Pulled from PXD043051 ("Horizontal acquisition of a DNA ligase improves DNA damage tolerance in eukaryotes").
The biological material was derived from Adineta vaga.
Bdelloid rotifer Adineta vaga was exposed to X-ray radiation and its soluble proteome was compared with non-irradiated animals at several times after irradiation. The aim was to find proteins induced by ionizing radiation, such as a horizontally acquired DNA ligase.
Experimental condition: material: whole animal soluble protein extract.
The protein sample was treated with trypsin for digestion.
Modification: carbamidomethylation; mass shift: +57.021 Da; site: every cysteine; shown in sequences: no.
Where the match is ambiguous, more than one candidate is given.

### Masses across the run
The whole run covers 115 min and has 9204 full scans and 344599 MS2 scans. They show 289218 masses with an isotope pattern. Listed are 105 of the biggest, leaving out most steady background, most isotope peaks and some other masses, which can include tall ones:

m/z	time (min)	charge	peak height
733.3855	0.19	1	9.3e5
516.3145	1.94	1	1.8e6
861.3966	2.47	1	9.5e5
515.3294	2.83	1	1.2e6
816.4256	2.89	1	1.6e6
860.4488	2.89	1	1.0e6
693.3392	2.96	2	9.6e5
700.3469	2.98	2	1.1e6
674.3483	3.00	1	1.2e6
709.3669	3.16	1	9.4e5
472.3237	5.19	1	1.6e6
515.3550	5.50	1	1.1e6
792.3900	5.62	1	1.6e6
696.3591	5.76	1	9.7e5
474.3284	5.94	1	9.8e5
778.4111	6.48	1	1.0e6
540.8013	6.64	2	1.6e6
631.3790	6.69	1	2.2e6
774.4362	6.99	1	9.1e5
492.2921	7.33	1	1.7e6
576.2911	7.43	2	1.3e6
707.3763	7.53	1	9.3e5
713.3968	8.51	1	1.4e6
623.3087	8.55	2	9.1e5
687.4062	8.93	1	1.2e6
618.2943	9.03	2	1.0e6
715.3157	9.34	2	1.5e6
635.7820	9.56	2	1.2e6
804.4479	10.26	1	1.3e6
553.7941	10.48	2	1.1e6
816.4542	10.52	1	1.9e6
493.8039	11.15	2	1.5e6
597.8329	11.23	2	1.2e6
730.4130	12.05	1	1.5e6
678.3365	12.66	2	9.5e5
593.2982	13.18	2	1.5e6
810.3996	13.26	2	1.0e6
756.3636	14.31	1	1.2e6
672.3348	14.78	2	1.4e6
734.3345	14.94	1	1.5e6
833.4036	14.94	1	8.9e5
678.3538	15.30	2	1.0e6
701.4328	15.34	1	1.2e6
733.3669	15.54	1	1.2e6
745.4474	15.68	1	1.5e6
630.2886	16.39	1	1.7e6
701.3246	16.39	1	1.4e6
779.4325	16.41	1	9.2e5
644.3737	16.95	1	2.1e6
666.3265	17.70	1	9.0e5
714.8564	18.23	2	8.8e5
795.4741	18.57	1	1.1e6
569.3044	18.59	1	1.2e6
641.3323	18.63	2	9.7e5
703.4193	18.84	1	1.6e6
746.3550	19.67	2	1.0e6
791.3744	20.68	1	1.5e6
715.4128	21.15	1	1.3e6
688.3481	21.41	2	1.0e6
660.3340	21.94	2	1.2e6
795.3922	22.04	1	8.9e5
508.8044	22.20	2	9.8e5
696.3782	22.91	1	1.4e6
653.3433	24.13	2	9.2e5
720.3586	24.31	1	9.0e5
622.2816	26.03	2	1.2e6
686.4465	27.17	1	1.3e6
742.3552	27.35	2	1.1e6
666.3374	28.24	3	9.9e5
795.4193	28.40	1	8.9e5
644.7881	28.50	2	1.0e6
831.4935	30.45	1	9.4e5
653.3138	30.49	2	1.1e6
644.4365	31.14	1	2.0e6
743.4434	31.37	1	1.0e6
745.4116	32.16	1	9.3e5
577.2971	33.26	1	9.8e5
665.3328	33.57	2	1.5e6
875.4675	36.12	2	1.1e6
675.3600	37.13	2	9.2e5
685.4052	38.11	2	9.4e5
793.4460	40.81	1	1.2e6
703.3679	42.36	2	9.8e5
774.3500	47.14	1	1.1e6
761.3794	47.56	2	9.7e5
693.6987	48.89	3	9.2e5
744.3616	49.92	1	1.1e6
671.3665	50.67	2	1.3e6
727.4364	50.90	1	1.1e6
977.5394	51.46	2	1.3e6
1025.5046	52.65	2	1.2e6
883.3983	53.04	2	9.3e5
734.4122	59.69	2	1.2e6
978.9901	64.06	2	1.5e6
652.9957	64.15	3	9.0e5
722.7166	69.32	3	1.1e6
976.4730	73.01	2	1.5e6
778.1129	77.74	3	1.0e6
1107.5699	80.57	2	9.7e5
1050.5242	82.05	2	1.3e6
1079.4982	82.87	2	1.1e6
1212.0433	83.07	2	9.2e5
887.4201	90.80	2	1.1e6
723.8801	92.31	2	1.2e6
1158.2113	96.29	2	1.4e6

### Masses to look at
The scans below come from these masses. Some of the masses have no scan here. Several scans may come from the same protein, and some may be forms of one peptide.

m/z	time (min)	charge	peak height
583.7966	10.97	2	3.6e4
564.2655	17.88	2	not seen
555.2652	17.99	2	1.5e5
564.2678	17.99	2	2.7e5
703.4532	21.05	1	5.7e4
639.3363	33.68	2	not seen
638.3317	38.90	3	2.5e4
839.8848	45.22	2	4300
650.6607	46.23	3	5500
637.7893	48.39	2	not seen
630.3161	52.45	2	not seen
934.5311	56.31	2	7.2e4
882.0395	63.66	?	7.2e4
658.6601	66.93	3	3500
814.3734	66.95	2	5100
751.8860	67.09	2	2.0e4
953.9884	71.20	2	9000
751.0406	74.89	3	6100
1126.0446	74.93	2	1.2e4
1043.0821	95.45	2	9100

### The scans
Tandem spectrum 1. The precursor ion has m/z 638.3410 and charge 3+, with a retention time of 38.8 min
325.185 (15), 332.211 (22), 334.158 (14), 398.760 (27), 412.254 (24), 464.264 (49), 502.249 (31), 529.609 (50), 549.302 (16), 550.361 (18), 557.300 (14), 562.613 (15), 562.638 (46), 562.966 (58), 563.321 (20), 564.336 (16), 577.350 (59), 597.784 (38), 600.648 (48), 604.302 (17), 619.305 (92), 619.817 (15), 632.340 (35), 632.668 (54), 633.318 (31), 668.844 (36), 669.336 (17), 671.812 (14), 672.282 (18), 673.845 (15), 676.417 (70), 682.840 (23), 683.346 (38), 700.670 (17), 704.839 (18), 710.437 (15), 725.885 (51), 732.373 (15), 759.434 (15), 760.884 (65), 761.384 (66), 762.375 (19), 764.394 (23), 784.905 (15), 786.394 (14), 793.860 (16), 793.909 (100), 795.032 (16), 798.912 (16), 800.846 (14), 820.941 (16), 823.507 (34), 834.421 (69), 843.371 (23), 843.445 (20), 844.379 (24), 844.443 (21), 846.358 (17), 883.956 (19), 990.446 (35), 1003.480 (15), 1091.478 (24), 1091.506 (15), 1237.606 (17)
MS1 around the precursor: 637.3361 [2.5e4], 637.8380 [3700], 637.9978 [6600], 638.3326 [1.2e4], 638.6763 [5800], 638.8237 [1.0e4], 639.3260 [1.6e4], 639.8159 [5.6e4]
ID: LNVHLVPHSHDDVGFVK
Probability: 99%
From: Alpha-mannosidase (EDS130_LOCUS37598, A0A814XB42, Adineta ricciae)
What each peak is: 464.264 b4, 502.249 y9++, 529.609 y14+++, 577.350 b5, 600.648 y16+++, 619.305 y11++, 632.340 prec-H2O+++, 632.668 prec-NH3+++, 668.844 y12++, 673.845 b12-H2O++, 676.417 b6, 682.840 b12++, 683.346 b12++ M+1, 732.373 b13++, 760.884 b14++, 761.384 y7-H2O, 762.375 y7-NH3, 784.905 y14-H2O++, 793.909 y14++, 834.421 b15++, 843.445 y15++, 883.956 b16++, 1003.480 y9, 1237.606 y11

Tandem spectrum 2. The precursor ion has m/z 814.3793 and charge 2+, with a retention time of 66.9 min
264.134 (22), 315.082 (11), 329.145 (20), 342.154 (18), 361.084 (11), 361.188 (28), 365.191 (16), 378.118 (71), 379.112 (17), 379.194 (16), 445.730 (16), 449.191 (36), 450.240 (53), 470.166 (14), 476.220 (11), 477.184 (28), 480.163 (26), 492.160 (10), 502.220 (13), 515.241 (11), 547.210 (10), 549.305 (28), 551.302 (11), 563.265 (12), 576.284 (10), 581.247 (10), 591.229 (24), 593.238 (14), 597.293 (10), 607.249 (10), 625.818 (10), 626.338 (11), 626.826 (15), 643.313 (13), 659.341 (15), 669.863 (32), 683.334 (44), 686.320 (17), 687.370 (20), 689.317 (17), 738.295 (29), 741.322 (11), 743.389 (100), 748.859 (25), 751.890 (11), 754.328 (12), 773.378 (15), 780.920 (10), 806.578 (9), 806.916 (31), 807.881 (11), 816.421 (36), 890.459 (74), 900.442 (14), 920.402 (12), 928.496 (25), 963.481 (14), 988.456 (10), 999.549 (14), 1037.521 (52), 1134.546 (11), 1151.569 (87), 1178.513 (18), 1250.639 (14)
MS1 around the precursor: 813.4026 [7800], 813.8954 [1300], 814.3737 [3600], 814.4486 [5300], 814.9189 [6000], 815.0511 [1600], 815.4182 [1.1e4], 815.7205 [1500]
ID: MMDVNFFGHVAMTK
Probability: 99%
From: Uncharacterized protein (IZO911_LOCUS11485, A0A813YMZ0, Adineta steineri)
What each peak is: 329.145 internal DVN, 342.154 internal FGH, 361.188 y3-H2O, 365.191 internal GHVA, 378.118 b3, 379.194 y3, 445.730 y8++, 449.191 a4, 450.240 y4, 477.184 b4, 549.305 y5, 576.284 y10++, 581.247 b10-NH3++, 591.229 b5, 625.818 y11++, 683.334 y12++, 738.295 b6, 741.322 b13++, 743.389 y7, 748.859 y13++, 890.459 y8, 1037.521 y9, 1134.546 y10-NH3, 1151.569 y10, 1178.513 b10, 1250.639 y11

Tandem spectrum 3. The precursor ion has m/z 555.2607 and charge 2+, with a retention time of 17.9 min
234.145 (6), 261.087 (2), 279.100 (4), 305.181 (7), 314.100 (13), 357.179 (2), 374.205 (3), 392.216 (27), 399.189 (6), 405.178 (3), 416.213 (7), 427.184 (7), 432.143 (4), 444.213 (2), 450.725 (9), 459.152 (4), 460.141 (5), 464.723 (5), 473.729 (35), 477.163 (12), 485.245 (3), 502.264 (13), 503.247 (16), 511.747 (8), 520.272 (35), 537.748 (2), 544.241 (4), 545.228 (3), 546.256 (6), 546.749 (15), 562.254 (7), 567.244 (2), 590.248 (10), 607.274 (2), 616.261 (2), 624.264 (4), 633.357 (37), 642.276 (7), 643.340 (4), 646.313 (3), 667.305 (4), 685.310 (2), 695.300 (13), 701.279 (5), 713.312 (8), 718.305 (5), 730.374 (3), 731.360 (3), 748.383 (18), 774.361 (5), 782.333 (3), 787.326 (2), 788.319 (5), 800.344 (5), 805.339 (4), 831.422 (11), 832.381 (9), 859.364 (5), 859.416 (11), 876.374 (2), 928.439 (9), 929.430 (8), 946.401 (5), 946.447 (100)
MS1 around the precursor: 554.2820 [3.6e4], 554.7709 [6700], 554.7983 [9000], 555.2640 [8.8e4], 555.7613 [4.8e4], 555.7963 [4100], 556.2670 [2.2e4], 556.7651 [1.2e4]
ID: YDTN(-nh3)LASQSK
Probability: 75%
From: Alpha-mannosidase (EDS130_LOCUS37598, A0A814XB42, Adineta ricciae), if the peptide is right
What each peak is: 234.145 y2, 261.087 b2-H2O, 279.100 b2, 314.100 internal DTN(-nh3), 357.179 y7-NH3++, 416.213 y8++, 427.184 internal DTN(-nh3)L, 459.152 b4-H2O, 460.141 b4-NH3, 464.723 y9-H2O++, 473.729 y9++, 477.163 b4, 502.264 y5-H2O, 503.247 y5-NH3, 520.272 y5, 546.256 prec-H2O++, 546.749 prec-NH3++, 562.254 a5, 590.248 b5, 633.357 y6, 730.374 y7, 831.422 y8, 876.374 b8, 928.439 y9-H2O, 929.430 y9-NH3, 946.447 y9

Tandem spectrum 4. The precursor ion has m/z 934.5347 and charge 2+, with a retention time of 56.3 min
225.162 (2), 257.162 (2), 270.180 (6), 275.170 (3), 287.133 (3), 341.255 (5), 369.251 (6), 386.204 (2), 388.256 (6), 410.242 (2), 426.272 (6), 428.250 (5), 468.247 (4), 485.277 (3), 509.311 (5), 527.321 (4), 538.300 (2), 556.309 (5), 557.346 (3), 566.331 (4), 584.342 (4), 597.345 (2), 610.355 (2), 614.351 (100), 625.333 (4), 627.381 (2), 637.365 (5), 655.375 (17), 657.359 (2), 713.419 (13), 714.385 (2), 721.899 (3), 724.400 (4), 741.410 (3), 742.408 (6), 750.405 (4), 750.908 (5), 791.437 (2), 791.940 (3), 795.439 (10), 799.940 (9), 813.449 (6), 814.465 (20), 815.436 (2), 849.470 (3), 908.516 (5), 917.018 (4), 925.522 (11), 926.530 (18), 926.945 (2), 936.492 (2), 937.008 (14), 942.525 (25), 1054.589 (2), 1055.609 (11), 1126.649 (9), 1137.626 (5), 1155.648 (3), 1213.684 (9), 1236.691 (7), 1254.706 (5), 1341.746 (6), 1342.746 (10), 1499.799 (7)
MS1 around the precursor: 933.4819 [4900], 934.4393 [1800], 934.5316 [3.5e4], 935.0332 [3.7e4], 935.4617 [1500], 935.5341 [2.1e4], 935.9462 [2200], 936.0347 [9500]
ID: VAVVGTGASAIQVVP(ox)EVQK
Probability: 70%
From: Flavin-containing monooxygenase (EDS130_LOCUS208, A0A813MIH2, Adineta ricciae), if the peptide is right
What each peak is: 257.162 y2-H2O, 270.180 b3, 275.170 y2, 287.133 internal GTGA, 341.255 a4, 369.251 b4, 426.272 b5, 485.277 y4-H2O, 509.311 b6-H2O, 527.321 b6, 566.331 b7-H2O, 584.342 b7, 627.381 a8, 637.365 b8-H2O, 655.375 b8, 721.899 y14++, 724.400 b9-H2O, 741.410 y15-H2O++, 742.408 b9, 750.405 y15++, 750.908 y15++ M+1, 791.437 y16-NH3++, 791.940 y16-NH3++ M+1, 795.439 b10-H2O, 799.940 y16++, 813.449 b10, 814.465 y7, 849.470 y17++, 908.516 b11-H2O, 925.522 prec-H2O++, 926.530 b11, 942.525 y8, 1054.589 b12, 1055.609 y9, 1126.649 y10, 1213.684 y11, 1341.746 y13, 1342.746 y13 M+1, 1499.799 y15

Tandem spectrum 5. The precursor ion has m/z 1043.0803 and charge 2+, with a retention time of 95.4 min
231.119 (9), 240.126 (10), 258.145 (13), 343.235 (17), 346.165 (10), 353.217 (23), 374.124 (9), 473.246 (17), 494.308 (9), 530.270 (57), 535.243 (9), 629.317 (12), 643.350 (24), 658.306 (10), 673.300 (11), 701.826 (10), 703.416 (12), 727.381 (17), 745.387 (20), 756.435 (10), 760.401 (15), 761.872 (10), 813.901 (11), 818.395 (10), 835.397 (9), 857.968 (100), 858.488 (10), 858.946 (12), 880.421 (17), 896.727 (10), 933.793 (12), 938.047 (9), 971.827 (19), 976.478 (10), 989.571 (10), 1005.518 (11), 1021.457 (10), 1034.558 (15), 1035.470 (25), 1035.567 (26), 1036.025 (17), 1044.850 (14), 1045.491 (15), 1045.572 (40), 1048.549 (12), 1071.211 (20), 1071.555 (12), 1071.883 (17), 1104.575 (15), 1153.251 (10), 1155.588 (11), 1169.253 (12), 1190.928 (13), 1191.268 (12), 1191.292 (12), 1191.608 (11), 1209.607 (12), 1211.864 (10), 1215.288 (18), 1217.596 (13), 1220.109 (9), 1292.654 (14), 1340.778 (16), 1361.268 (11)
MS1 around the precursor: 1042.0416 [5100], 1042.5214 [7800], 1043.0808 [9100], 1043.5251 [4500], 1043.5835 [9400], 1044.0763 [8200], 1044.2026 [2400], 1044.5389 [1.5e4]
ID: GVTIPNYPNLFLLLGPNSR
Probability: 90%
From: Flavin-containing monooxygenase (EDS130_LOCUS208, A0A813MIH2, Adineta ricciae)
What each peak is: 258.145 b3, 353.217 b4-H2O, 473.246 y4, 530.270 y5, 643.350 y6, 727.381 b7-H2O, 745.387 b7, 756.435 y7, 857.968 y15++, 1034.558 prec-NH3++, 1340.778 y12

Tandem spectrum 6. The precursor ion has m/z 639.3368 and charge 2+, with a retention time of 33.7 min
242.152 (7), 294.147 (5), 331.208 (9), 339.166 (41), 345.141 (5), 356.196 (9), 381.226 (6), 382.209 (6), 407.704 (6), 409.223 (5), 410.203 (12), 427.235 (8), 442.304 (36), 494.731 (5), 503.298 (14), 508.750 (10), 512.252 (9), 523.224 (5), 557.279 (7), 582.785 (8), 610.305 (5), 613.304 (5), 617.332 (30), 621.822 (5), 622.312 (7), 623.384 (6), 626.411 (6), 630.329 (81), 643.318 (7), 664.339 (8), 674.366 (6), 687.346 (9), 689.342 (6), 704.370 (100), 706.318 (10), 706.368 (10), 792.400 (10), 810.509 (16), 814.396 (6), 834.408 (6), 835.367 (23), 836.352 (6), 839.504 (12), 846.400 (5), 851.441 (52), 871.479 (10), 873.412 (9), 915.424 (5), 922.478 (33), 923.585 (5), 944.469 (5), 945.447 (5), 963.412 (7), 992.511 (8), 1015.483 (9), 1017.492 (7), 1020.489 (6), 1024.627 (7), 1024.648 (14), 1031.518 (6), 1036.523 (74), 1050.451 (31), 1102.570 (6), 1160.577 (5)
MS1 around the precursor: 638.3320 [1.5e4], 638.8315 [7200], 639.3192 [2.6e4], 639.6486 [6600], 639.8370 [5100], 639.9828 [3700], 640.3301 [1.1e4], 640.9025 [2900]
ID: QLNAFSNSQLR
Probability: 99%
From: Alpha-mannosidase (EDS130_LOCUS37598, A0A814XB42, Adineta ricciae)
What each peak is: 242.152 b2, 339.166 b3-NH3, 356.196 b3, 409.223 b4-H2O, 410.203 b4-NH3, 427.235 b4, 503.298 y4, 557.279 b5-NH3, 617.332 y5, 630.329 prec-H2O++, 643.318 b6-H2O, 687.346 y6-NH3, 704.370 y6, 834.408 y7-NH3, 851.441 y7, 922.478 y8, 1036.523 y9

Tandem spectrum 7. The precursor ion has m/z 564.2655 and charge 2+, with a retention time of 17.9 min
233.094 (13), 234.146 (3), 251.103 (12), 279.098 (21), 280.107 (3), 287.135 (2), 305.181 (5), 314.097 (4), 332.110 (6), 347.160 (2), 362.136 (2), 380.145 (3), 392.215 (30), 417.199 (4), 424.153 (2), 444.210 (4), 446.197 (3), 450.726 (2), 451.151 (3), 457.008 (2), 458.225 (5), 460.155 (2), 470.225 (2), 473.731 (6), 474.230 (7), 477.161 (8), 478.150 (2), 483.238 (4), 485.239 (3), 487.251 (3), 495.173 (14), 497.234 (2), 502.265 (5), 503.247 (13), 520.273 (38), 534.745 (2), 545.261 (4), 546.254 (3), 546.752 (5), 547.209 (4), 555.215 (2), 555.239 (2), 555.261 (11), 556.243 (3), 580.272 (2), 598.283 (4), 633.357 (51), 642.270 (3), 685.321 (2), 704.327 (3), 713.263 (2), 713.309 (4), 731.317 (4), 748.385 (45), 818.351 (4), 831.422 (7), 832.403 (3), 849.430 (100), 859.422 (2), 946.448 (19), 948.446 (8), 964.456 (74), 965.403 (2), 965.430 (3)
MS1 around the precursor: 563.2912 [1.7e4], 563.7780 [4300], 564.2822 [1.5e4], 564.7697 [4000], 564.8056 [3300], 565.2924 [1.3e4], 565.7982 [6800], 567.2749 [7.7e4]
ID: YDTN(deam)LASQSK
Probability: 99%
From: Alpha-mannosidase (EDS130_LOCUS37598, A0A814XB42, Adineta ricciae)
What each peak is: 234.146 y2, 251.103 a2, 279.098 b2, 287.135 internal ASQ, 314.097 internal DTN(deam)-H2O, 332.110 internal DTN(deam), 362.136 b3-H2O, 380.145 b3, 473.731 y9-H2O++, 477.161 b4-H2O, 478.150 b4-NH3, 495.173 b4, 502.265 y5-H2O, 503.247 y5-NH3, 520.273 y5, 555.261 prec-H2O++, 633.357 y6, 748.385 y7, 831.422 y8-H2O, 832.403 y8-NH3, 849.430 y8, 946.448 y9-H2O, 964.456 y9

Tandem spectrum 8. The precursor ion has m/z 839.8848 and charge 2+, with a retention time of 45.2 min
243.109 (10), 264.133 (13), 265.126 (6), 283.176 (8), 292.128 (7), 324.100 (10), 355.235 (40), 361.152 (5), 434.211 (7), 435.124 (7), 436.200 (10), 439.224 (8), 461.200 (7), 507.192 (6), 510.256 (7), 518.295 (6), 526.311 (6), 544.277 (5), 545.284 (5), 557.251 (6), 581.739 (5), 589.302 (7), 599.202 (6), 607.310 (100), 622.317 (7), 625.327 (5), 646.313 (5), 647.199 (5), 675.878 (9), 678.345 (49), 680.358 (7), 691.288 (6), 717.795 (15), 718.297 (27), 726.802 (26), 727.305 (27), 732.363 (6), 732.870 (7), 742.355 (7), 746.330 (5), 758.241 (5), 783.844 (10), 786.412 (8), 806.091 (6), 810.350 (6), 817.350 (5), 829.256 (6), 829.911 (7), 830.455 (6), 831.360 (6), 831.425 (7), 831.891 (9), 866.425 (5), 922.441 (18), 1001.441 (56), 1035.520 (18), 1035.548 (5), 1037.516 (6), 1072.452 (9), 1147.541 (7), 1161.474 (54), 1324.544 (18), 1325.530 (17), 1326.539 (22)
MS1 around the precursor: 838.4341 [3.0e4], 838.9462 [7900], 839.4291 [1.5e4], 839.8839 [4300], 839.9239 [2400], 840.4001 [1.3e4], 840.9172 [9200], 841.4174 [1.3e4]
ID: unknown

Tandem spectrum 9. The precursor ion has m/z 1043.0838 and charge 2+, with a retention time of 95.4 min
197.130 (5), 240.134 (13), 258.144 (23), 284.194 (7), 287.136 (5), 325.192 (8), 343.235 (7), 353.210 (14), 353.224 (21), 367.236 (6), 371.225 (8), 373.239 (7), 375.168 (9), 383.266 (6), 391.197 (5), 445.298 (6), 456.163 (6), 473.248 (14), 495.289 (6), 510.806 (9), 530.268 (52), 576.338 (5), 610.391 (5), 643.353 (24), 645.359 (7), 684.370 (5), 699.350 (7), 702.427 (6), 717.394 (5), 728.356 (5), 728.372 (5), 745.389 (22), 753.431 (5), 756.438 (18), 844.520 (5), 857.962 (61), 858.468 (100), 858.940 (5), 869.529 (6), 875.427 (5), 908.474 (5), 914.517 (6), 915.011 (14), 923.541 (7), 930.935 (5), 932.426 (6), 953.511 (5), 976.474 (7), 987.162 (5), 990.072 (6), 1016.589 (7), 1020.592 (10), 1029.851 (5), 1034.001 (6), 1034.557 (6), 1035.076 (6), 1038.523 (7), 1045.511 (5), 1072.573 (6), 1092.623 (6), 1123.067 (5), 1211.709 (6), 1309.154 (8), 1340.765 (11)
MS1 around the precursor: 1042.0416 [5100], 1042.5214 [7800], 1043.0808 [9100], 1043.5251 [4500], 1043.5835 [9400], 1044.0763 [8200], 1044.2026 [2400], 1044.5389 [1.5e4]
The same precursor as scan 5 and at about the same time. Recurring here: that scan's b3, b7, y4, y5, y6, y7, y12 and y15++.
ID: GVTIPNYPNLFLLLGPNSR
Probability: 99%
From: Flavin-containing monooxygenase (EDS130_LOCUS208, A0A813MIH2, Adineta ricciae)
What each peak is: 240.134 b3-H2O, 258.144 b3, 343.235 a4, 353.224 b4-H2O, 371.225 b4, 375.168 internal PNY, 473.248 y4, 530.268 y5, 643.353 y6, 699.350 internal PNYPNL, 717.394 a7, 728.356 b7-NH3, 745.389 b7, 756.438 y7, 857.962 y15++, 858.468 y15++ M+1, 869.529 y8, 914.517 y16++, 1016.589 y9, 1034.557 prec-NH3++, 1340.765 y12

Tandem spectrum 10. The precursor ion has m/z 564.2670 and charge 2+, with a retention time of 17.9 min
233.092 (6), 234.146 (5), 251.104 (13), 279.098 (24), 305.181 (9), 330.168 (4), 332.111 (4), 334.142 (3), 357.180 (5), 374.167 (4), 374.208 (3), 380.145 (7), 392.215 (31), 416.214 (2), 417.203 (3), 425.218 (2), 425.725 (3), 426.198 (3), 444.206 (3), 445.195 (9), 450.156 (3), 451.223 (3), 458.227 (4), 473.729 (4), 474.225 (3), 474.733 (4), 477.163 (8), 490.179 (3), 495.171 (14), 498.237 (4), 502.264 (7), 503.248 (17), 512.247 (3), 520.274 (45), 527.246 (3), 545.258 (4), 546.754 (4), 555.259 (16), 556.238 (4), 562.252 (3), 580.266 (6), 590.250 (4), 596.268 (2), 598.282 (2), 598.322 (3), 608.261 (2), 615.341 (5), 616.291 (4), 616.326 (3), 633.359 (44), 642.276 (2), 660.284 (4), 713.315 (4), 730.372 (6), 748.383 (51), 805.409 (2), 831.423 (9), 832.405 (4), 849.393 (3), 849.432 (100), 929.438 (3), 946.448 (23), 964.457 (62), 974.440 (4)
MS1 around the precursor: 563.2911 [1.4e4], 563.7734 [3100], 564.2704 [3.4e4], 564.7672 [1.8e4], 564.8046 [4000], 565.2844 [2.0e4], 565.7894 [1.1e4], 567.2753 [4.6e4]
Same precursor as scan 7 and at about the same time. Recurring here: that scan's b3, b4, y2, y5, y6, y7, y8 and y9.
ID: YDTN(deam)LASQSK
Probability: 99%
From: Alpha-mannosidase (EDS130_LOCUS37598, A0A814XB42, Adineta ricciae)
What each peak is: 234.146 y2, 251.104 a2, 279.098 b2, 330.168 internal TN(deam)L, 332.111 internal DTN(deam), 374.167 internal ASQS, 380.145 b3, 416.214 y8-H2O++, 425.218 y8++, 445.195 internal DTN(deam)L, 473.729 y9-H2O++, 474.225 y9-NH3++, 477.163 b4-H2O, 495.171 b4, 502.264 y5-H2O, 503.248 y5-NH3, 520.274 y5, 555.259 prec-H2O++, 590.250 b5-H2O, 608.261 b5, 615.341 y6-H2O, 616.326 y6-NH3, 633.359 y6, 730.372 y7-H2O, 748.383 y7, 831.423 y8-H2O, 832.405 y8-NH3, 849.432 y8, 946.448 y9-H2O, 964.457 y9

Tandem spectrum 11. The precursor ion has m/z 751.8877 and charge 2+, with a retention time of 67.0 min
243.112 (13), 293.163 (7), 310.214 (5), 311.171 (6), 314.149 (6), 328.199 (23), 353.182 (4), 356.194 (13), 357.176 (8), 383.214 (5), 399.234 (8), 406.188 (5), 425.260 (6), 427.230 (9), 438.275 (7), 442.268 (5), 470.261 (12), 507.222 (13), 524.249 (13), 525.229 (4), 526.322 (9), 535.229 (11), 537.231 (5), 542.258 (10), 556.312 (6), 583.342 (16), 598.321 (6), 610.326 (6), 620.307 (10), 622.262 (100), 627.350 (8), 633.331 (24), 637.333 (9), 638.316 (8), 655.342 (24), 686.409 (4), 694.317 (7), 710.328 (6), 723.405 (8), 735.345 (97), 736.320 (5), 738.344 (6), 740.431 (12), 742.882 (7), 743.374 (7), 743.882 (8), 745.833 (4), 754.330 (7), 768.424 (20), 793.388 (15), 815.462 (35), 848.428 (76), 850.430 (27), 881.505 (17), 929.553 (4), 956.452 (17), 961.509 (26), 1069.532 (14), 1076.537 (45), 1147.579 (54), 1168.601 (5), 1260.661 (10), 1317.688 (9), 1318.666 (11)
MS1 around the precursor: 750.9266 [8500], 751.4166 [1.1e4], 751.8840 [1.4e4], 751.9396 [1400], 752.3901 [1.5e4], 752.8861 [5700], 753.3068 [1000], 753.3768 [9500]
ID: GQGIADLLISECAR
Probability: 99%
From: Acyltransferase (XAT740_LOCUS14870, A0A814J8J7, Adineta ricciae)
What each peak is: 243.112 b3, 328.199 a4, 356.194 b4, 357.176 internal GIAD, 399.234 a5, 406.188 y3, 427.230 b5, 524.249 b6-H2O, 525.229 b6-NH3, 535.229 y4, 542.258 b6, 622.262 y5, 627.350 a7, 637.333 b7-H2O, 638.316 b7-NH3, 655.342 b7, 735.345 y6, 740.431 a8, 742.882 prec-H2O++, 743.374 prec-NH3++, 743.882 prec-NH3++ M+1, 768.424 b8, 848.428 y7, 881.505 b9, 961.509 y8, 1076.537 y9, 1147.579 y10, 1260.661 y11, 1317.688 y12

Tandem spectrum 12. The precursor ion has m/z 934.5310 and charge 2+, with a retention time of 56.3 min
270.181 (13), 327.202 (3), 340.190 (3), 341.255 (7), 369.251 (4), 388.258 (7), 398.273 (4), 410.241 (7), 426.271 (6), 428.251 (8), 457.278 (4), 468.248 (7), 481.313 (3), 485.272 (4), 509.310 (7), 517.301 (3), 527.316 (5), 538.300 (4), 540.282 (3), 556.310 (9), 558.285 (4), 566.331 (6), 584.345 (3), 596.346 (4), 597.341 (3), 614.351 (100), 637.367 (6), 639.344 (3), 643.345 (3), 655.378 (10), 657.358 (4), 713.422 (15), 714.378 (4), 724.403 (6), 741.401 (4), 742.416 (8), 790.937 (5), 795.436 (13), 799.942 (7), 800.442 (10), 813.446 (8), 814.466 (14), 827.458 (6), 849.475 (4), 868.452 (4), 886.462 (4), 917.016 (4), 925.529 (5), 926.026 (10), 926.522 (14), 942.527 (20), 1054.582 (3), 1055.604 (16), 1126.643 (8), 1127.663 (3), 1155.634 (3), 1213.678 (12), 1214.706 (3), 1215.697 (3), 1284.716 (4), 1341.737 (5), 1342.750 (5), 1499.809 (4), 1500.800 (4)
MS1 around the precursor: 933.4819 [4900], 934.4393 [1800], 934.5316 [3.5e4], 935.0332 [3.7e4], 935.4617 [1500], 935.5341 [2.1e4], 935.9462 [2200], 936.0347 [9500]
ID: VAVVGTGASAIQVVP(ox)EVQK
Probability: 70%
From: Flavin-containing monooxygenase (EDS130_LOCUS208, A0A813MIH2, Adineta ricciae), if the peptide is right
What each peak is: 270.181 b3, 327.202 internal QVV, 341.255 a4, 369.251 b4, 426.271 b5, 485.272 y4-H2O, 509.310 b6-H2O, 527.316 b6, 566.331 b7-H2O, 584.345 b7, 637.367 b8-H2O, 655.378 b8, 724.403 b9-H2O, 741.401 y15-H2O++, 742.416 b9, 790.937 y16-H2O++, 795.436 b10-H2O, 799.942 y16++, 800.442 y16++ M+1, 813.446 b10, 814.466 y7, 849.475 y17++, 925.529 prec-H2O++, 926.026 prec-H2O++ M+1, 926.522 b11, 942.527 y8, 1054.582 b12, 1055.604 y9, 1126.643 y10, 1213.678 y11, 1284.716 y12, 1341.737 y13, 1342.750 y13 M+1, 1499.809 y15, 1500.800 y15 M+1

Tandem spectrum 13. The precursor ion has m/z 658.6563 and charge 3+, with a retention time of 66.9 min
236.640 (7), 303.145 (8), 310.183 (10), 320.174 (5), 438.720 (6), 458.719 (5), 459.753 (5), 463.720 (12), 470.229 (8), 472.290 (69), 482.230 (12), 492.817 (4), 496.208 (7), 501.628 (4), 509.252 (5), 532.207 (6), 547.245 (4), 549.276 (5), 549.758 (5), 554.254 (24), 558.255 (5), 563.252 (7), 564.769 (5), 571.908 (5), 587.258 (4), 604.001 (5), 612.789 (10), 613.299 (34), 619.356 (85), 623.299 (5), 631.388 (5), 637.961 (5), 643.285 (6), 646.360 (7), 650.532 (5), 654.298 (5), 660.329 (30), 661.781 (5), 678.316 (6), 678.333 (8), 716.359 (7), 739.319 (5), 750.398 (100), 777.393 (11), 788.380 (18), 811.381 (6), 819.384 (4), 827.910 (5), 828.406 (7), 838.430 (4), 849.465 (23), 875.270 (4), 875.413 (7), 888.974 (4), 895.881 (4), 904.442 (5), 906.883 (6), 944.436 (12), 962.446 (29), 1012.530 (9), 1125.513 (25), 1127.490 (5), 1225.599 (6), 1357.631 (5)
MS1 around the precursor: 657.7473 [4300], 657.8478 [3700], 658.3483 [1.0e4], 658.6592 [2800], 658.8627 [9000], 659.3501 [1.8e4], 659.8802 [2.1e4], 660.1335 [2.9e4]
ID: YRPGWQSSYVMFPISR
Probability: 90%
From: Uncharacterized protein (IZO911_LOCUS11485, A0A813YMZ0, Adineta steineri)
What each peak is: 303.145 b2-NH3, 310.183 y5++, 320.174 b2, 472.290 y4, 554.254 b9-H2O++, 563.252 b9++, 612.789 b10++, 619.356 y5, 643.285 internal PGWQSS, 660.329 b5, 678.316 b11++, 750.398 y6, 788.380 b6, 819.384 y14-NH3++, 827.910 y14++, 828.406 y14++ M+1, 849.465 y7, 875.413 b7, 944.436 b8-H2O, 962.446 b8, 1012.530 y8, 1125.513 b9

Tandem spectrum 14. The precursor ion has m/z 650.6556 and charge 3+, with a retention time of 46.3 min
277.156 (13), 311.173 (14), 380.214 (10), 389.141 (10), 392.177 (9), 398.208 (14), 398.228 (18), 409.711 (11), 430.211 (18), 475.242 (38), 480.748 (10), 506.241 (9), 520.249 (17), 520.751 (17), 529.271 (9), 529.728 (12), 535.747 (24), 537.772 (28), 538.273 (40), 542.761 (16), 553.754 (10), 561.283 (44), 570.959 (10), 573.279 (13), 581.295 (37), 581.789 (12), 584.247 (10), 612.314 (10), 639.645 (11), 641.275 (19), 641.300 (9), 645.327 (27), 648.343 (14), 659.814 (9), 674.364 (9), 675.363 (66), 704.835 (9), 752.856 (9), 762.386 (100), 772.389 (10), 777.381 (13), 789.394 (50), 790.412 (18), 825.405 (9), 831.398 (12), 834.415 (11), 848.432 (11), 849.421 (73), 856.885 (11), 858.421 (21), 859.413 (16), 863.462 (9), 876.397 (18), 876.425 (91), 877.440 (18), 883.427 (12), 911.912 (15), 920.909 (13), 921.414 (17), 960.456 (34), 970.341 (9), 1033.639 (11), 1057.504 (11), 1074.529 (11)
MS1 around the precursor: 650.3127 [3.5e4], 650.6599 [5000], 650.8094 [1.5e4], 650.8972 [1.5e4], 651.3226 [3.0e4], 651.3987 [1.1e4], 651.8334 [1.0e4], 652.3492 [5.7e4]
ID: HFLYLDSPQSSSLYHR
Probability: 99%
From: Alpha-mannosidase (EDS130_LOCUS37598, A0A814XB42, Adineta ricciae)
What each peak is: 277.156 internal LY, 380.214 b3-H2O, 475.242 y3, 537.772 y9++, 542.761 b9-NH3++, 561.283 b4, 581.295 y10++, 674.364 b5, 675.363 y5, 762.386 y6, 789.394 b6, 848.432 a7, 849.421 y7, 858.421 b7-H2O, 876.425 b7, 960.456 y8-NH3, 1057.504 y9-NH3, 1074.529 y9

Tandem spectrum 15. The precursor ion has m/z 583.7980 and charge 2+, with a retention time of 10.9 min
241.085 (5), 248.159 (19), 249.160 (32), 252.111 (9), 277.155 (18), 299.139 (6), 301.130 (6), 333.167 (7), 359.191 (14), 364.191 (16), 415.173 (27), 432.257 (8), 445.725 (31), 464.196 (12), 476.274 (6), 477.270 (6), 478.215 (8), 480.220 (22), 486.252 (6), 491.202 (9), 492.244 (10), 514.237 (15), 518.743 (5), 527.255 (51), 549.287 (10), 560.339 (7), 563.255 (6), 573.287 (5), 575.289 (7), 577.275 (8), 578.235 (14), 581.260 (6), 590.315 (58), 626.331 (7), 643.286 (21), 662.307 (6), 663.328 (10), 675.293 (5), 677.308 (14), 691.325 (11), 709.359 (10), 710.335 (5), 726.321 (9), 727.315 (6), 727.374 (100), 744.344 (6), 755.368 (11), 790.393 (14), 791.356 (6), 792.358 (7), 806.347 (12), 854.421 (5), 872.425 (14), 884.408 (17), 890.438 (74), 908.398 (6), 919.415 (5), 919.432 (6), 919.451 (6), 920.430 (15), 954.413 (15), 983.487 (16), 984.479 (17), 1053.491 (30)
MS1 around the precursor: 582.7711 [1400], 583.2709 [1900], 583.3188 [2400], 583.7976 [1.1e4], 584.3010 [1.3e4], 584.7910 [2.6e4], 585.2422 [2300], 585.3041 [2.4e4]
ID: none found

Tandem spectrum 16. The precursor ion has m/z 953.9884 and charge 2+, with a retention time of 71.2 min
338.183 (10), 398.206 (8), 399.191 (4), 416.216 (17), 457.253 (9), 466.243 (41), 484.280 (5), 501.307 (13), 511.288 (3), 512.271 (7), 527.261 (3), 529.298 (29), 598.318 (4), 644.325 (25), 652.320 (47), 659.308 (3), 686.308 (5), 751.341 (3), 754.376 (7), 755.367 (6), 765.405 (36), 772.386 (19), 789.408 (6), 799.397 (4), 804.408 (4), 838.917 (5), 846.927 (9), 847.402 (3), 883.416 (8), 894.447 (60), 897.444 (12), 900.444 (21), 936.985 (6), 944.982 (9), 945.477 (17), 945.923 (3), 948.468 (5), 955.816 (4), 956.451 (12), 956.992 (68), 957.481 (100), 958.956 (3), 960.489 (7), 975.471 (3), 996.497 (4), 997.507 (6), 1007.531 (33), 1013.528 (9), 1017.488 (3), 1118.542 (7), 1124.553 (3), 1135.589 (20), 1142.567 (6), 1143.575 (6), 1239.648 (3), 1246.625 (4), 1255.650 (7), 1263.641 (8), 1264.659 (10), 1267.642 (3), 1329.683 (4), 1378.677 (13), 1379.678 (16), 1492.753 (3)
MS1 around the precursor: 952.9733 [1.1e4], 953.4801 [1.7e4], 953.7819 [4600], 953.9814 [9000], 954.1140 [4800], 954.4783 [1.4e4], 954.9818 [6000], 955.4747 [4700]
ID: LTSNIDQQIEIWQYR
Probability: 99%
From: Tudor domain-containing protein (EDS130_LOCUS5754, A0A815STF6, Adineta ricciae)
What each peak is: 338.183 y2, 398.206 b4-H2O, 399.191 b4-NH3, 416.216 b4, 466.243 y3, 484.280 internal QIEI, 501.307 a5, 511.288 b5-H2O, 512.271 b5-NH3, 529.298 b5, 644.325 b6, 652.320 y4, 754.376 b7-H2O, 765.405 y5, 772.386 b7, 846.927 y13++, 883.416 b8-NH3, 894.447 y6, 897.444 y14++, 900.444 b8, 944.982 prec-H2O++, 945.477 prec-NH3++, 996.497 b9-NH3, 1007.531 y7, 1013.528 b9, 1124.553 b10-H2O, 1135.589 y8, 1142.567 b10, 1143.575 b10 M+1, 1246.625 y9-NH3, 1255.650 b11, 1263.641 y9, 1378.677 y10, 1379.678 y10 M+1

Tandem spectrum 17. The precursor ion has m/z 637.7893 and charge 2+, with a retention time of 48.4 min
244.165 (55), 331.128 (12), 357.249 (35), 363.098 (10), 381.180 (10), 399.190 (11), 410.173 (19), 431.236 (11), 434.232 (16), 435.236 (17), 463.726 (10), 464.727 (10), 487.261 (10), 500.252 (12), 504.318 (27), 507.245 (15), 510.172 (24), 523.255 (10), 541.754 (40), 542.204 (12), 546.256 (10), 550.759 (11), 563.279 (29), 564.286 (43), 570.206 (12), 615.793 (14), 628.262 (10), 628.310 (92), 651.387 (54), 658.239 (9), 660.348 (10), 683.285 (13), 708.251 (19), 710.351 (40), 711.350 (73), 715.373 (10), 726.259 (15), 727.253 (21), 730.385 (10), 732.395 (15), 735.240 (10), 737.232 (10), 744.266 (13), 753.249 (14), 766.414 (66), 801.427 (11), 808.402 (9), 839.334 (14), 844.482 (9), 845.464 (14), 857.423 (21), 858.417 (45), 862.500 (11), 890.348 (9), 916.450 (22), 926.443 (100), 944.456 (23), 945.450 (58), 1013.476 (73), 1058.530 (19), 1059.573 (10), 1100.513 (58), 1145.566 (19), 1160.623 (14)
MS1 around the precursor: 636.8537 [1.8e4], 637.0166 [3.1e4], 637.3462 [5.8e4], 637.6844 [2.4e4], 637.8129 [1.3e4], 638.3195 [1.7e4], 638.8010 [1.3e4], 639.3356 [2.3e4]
ID: SSSSCDFFLPK
Probability: 99%
From: Tudor domain-containing protein (EDS130_LOCUS5754, A0A815STF6, Adineta ricciae)
What each peak is: 244.165 y2, 331.128 b4-H2O, 357.249 y3, 363.098 internal SCD, 410.173 internal DFF, 463.726 y7++, 504.318 y4, 507.245 y8++, 523.255 internal DFFL, 541.754 y9-H2O++, 550.759 y9++, 570.206 internal CDFF, 651.387 y5, 753.249 b7-H2O, 766.414 y6, 926.443 y7, 1013.476 y8, 1100.513 y9

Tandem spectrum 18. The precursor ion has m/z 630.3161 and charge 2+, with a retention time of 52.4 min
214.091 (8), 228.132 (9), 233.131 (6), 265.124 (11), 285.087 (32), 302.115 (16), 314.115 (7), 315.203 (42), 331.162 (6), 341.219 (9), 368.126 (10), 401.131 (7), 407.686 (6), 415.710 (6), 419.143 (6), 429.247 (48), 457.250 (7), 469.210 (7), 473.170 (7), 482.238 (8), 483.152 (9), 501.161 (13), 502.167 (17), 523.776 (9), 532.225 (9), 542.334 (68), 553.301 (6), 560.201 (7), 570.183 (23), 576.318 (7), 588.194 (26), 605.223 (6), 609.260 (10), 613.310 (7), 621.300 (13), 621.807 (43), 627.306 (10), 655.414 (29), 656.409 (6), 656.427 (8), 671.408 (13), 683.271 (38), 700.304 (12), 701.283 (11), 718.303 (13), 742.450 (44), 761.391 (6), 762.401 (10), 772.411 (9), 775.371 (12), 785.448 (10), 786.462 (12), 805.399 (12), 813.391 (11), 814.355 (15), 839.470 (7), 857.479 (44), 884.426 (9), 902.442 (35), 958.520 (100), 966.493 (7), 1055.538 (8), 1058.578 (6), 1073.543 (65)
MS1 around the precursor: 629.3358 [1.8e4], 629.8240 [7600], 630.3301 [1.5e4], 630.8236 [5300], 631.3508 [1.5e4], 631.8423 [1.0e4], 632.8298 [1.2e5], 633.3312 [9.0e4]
ID: WDTDSIINPAK
Probability: 99%
From: NAD-dependent epimerase/dehydratase domain-containing protein (EDS130_LOCUS10524, A0A814AQY0, Adineta ricciae)
What each peak is: 302.115 b2, 315.203 y3, 341.219 internal IIN, 419.143 internal DTDS, 429.247 y4, 542.334 y5, 605.223 b5, 621.807 prec-NH3++, 655.414 y6, 700.304 b6-H2O, 718.303 b6, 742.450 y7, 813.391 b7-H2O, 839.470 y8-H2O, 857.479 y8, 958.520 y9, 1055.538 y10-H2O, 1073.543 y10

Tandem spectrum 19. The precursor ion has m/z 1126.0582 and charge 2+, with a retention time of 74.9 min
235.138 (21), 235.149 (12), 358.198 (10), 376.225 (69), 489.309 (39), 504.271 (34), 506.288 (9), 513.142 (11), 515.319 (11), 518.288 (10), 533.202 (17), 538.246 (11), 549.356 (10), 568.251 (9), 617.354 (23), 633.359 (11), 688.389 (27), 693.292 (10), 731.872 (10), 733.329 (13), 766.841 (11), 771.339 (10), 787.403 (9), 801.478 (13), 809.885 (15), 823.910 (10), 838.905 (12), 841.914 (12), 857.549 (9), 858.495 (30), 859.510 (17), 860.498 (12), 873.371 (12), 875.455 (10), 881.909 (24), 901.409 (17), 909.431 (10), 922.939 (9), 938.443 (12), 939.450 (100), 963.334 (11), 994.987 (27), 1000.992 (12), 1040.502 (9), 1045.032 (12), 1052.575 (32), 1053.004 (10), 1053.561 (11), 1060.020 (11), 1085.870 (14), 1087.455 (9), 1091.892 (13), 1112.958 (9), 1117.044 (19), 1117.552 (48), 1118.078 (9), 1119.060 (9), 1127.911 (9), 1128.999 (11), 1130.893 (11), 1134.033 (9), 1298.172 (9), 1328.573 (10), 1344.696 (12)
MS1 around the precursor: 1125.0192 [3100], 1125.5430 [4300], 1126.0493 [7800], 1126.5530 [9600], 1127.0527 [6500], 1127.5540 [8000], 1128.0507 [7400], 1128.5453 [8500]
ID: YVLISGCDSGFGHGLAIELDK
Probability: 99%
From: Uncharacterized protein (IZO911_LOCUS11485, A0A813YMZ0, Adineta steineri)
What each peak is: 235.149 a2, 358.198 y3-NH3, 376.225 b3, 489.309 b4, 504.271 y4, 617.354 y5, 633.359 b6, 688.389 y6, 801.478 y7, 809.885 y15++, 858.495 y8, 881.909 y17++, 938.443 y18++, 994.987 y19++, 1052.575 y10, 1053.004 b20++, 1117.044 prec-H2O++, 1117.552 prec-NH3++

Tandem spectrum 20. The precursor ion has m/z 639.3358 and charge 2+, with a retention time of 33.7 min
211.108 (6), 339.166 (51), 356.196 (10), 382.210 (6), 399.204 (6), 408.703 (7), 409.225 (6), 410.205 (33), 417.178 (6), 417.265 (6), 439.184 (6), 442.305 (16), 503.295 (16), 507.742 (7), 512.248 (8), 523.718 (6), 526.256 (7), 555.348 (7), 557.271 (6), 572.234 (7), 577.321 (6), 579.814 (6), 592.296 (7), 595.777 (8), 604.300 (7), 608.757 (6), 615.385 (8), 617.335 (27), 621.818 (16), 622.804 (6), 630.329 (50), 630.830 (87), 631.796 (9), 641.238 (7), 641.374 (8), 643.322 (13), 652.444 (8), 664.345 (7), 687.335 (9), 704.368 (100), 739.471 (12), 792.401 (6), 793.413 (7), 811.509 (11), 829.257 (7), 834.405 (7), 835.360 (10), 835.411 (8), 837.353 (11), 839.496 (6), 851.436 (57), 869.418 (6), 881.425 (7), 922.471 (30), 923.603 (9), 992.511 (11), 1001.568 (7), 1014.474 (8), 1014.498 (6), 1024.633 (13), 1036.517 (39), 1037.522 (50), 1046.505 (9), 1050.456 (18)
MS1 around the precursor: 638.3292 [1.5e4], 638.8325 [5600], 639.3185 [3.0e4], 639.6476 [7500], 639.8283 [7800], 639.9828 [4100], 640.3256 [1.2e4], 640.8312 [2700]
The same precursor as scan 6 and at about the same time. The peaks in common include that scan's b3, y4, y5, y6, y7, y8 and y9.
ID: QLNAFSNSQLR
Probability: 99%
From: Alpha-mannosidase (EDS130_LOCUS37598, A0A814XB42, Adineta ricciae)
What each peak is: 339.166 b3-NH3, 356.196 b3, 410.205 b4-NH3, 503.295 y4, 557.271 b5-NH3, 617.335 y5, 630.329 prec-H2O++, 643.322 b6-H2O, 687.335 y6-NH3, 704.368 y6, 834.405 y7-NH3, 851.436 y7, 922.471 y8, 1036.517 y9, 1037.522 y9 M+1

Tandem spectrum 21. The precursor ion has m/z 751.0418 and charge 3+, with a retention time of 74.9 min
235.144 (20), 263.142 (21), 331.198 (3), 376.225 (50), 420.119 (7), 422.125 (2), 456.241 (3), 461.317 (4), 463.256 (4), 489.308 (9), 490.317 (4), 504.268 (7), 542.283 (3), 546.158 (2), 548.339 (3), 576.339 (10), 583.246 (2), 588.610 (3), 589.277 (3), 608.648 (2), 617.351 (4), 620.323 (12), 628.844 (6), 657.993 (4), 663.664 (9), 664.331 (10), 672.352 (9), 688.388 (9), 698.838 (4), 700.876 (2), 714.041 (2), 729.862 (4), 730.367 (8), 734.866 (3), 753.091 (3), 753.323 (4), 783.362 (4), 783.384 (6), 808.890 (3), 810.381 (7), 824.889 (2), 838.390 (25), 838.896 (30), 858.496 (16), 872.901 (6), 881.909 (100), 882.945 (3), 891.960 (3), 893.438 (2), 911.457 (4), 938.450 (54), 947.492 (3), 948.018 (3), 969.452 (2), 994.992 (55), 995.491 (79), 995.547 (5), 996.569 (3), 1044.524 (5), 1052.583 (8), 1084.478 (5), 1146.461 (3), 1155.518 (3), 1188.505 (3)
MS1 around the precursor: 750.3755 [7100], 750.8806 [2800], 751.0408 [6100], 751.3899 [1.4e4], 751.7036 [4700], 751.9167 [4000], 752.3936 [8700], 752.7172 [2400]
Same neutral mass as scan 19, in a different charge state and at about the same time. Recurring here: scan 19's y4, y5, y6, y8, y10, y17++, y18++ and y19++.
ID: YVLISGCDSGFGHGLAIELDK
Probability: 99%
From: Uncharacterized protein (IZO911_LOCUS11485, A0A813YMZ0, Adineta steineri)
What each peak is: 235.144 a2, 263.142 b2, 376.225 b3, 420.119 internal SGCD, 489.308 b4, 504.268 y4, 576.339 b5, 617.351 y5, 620.323 y12-NH3++, 628.844 y12++, 663.664 y19+++, 672.352 y13++, 688.388 y6, 729.862 y14++, 808.890 b16-H2O++, 838.390 y16++, 838.896 y16++ M+1, 858.496 y8, 872.901 y17-H2O++, 881.909 y17++, 938.450 y18++, 994.992 y19++, 995.491 b19++, 995.547 y9, 1044.524 y20++, 1052.583 y10

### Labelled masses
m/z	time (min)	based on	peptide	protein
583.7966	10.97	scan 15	unlabelled	-
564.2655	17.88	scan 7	YDTN(deam)LASQSK	Alpha-mannosidase (A0A814XB42)
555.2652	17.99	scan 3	YDTN(-nh3)LASQSK (uncertain)	Alpha-mannosidase (A0A814XB42), if the peptide is right
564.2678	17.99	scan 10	YDTN(deam)LASQSK	Alpha-mannosidase (A0A814XB42)
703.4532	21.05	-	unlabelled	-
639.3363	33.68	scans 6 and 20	QLNAFSNSQLR	Alpha-mannosidase (A0A814XB42)
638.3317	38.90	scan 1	LNVHLVPHSHDDVGFVK	Alpha-mannosidase (A0A814XB42)
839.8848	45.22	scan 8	unlabelled	-
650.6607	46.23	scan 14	HFLYLDSPQSSSLYHR	Alpha-mannosidase (A0A814XB42)
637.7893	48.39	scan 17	SSSSCDFFLPK	Tudor domain-containing protein (A0A815STF6)
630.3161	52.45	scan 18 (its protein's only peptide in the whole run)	WDTDSIINPAK	NAD-dependent epimerase/dehydratase domain-containing protein (A0A814AQY0) (rests on one peptide)
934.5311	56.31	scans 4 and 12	VAVVGTGASAIQVVP(ox)EVQK (uncertain)	Flavin-containing monooxygenase (A0A813MIH2), if the peptide is right
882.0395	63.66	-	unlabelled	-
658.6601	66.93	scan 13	YRPGWQSSYVMFPISR	Uncharacterized protein (A0A813YMZ0)
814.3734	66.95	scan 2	MMDVNFFGHVAMTK	Uncharacterized protein (A0A813YMZ0)
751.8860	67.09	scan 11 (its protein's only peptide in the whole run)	GQGIADLLISECAR	Acyltransferase (A0A814J8J7) (rests on one peptide)
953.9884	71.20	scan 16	LTSNIDQQIEIWQYR	Tudor domain-containing protein (A0A815STF6)
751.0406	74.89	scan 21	YVLISGCDSGFGHGLAIELDK	Uncharacterized protein (A0A813YMZ0)
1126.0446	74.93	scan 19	YVLISGCDSGFGHGLAIELDK	Uncharacterized protein (A0A813YMZ0)
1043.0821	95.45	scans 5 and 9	GVTIPNYPNLFLLLGPNSR	Flavin-containing monooxygenase (A0A813MIH2)

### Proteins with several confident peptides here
- Scans 1, 6, 7, 10, 14 and 20: 4 peptides of Alpha-mannosidase (EDS130_LOCUS37598, A0A814XB42, Adineta ricciae). These scans cover residues 33-49, 383-393, 721-730 and 832-847 of its 997 residues. Scan 3 may belong here too.
- Scans 2, 13, 19 and 21: 3 peptides of Uncharacterized protein (IZO911_LOCUS11485, A0A813YMZ0, Adineta steineri). These scans cover residues 34-54, 133-146 and 282-297 of its 326 residues.
- Scans 16 and 17: 2 peptides of Tudor domain-containing protein (EDS130_LOCUS5754, A0A815STF6, Adineta ricciae). These scans cover residues 31-45 and 58-68 of its 494 residues.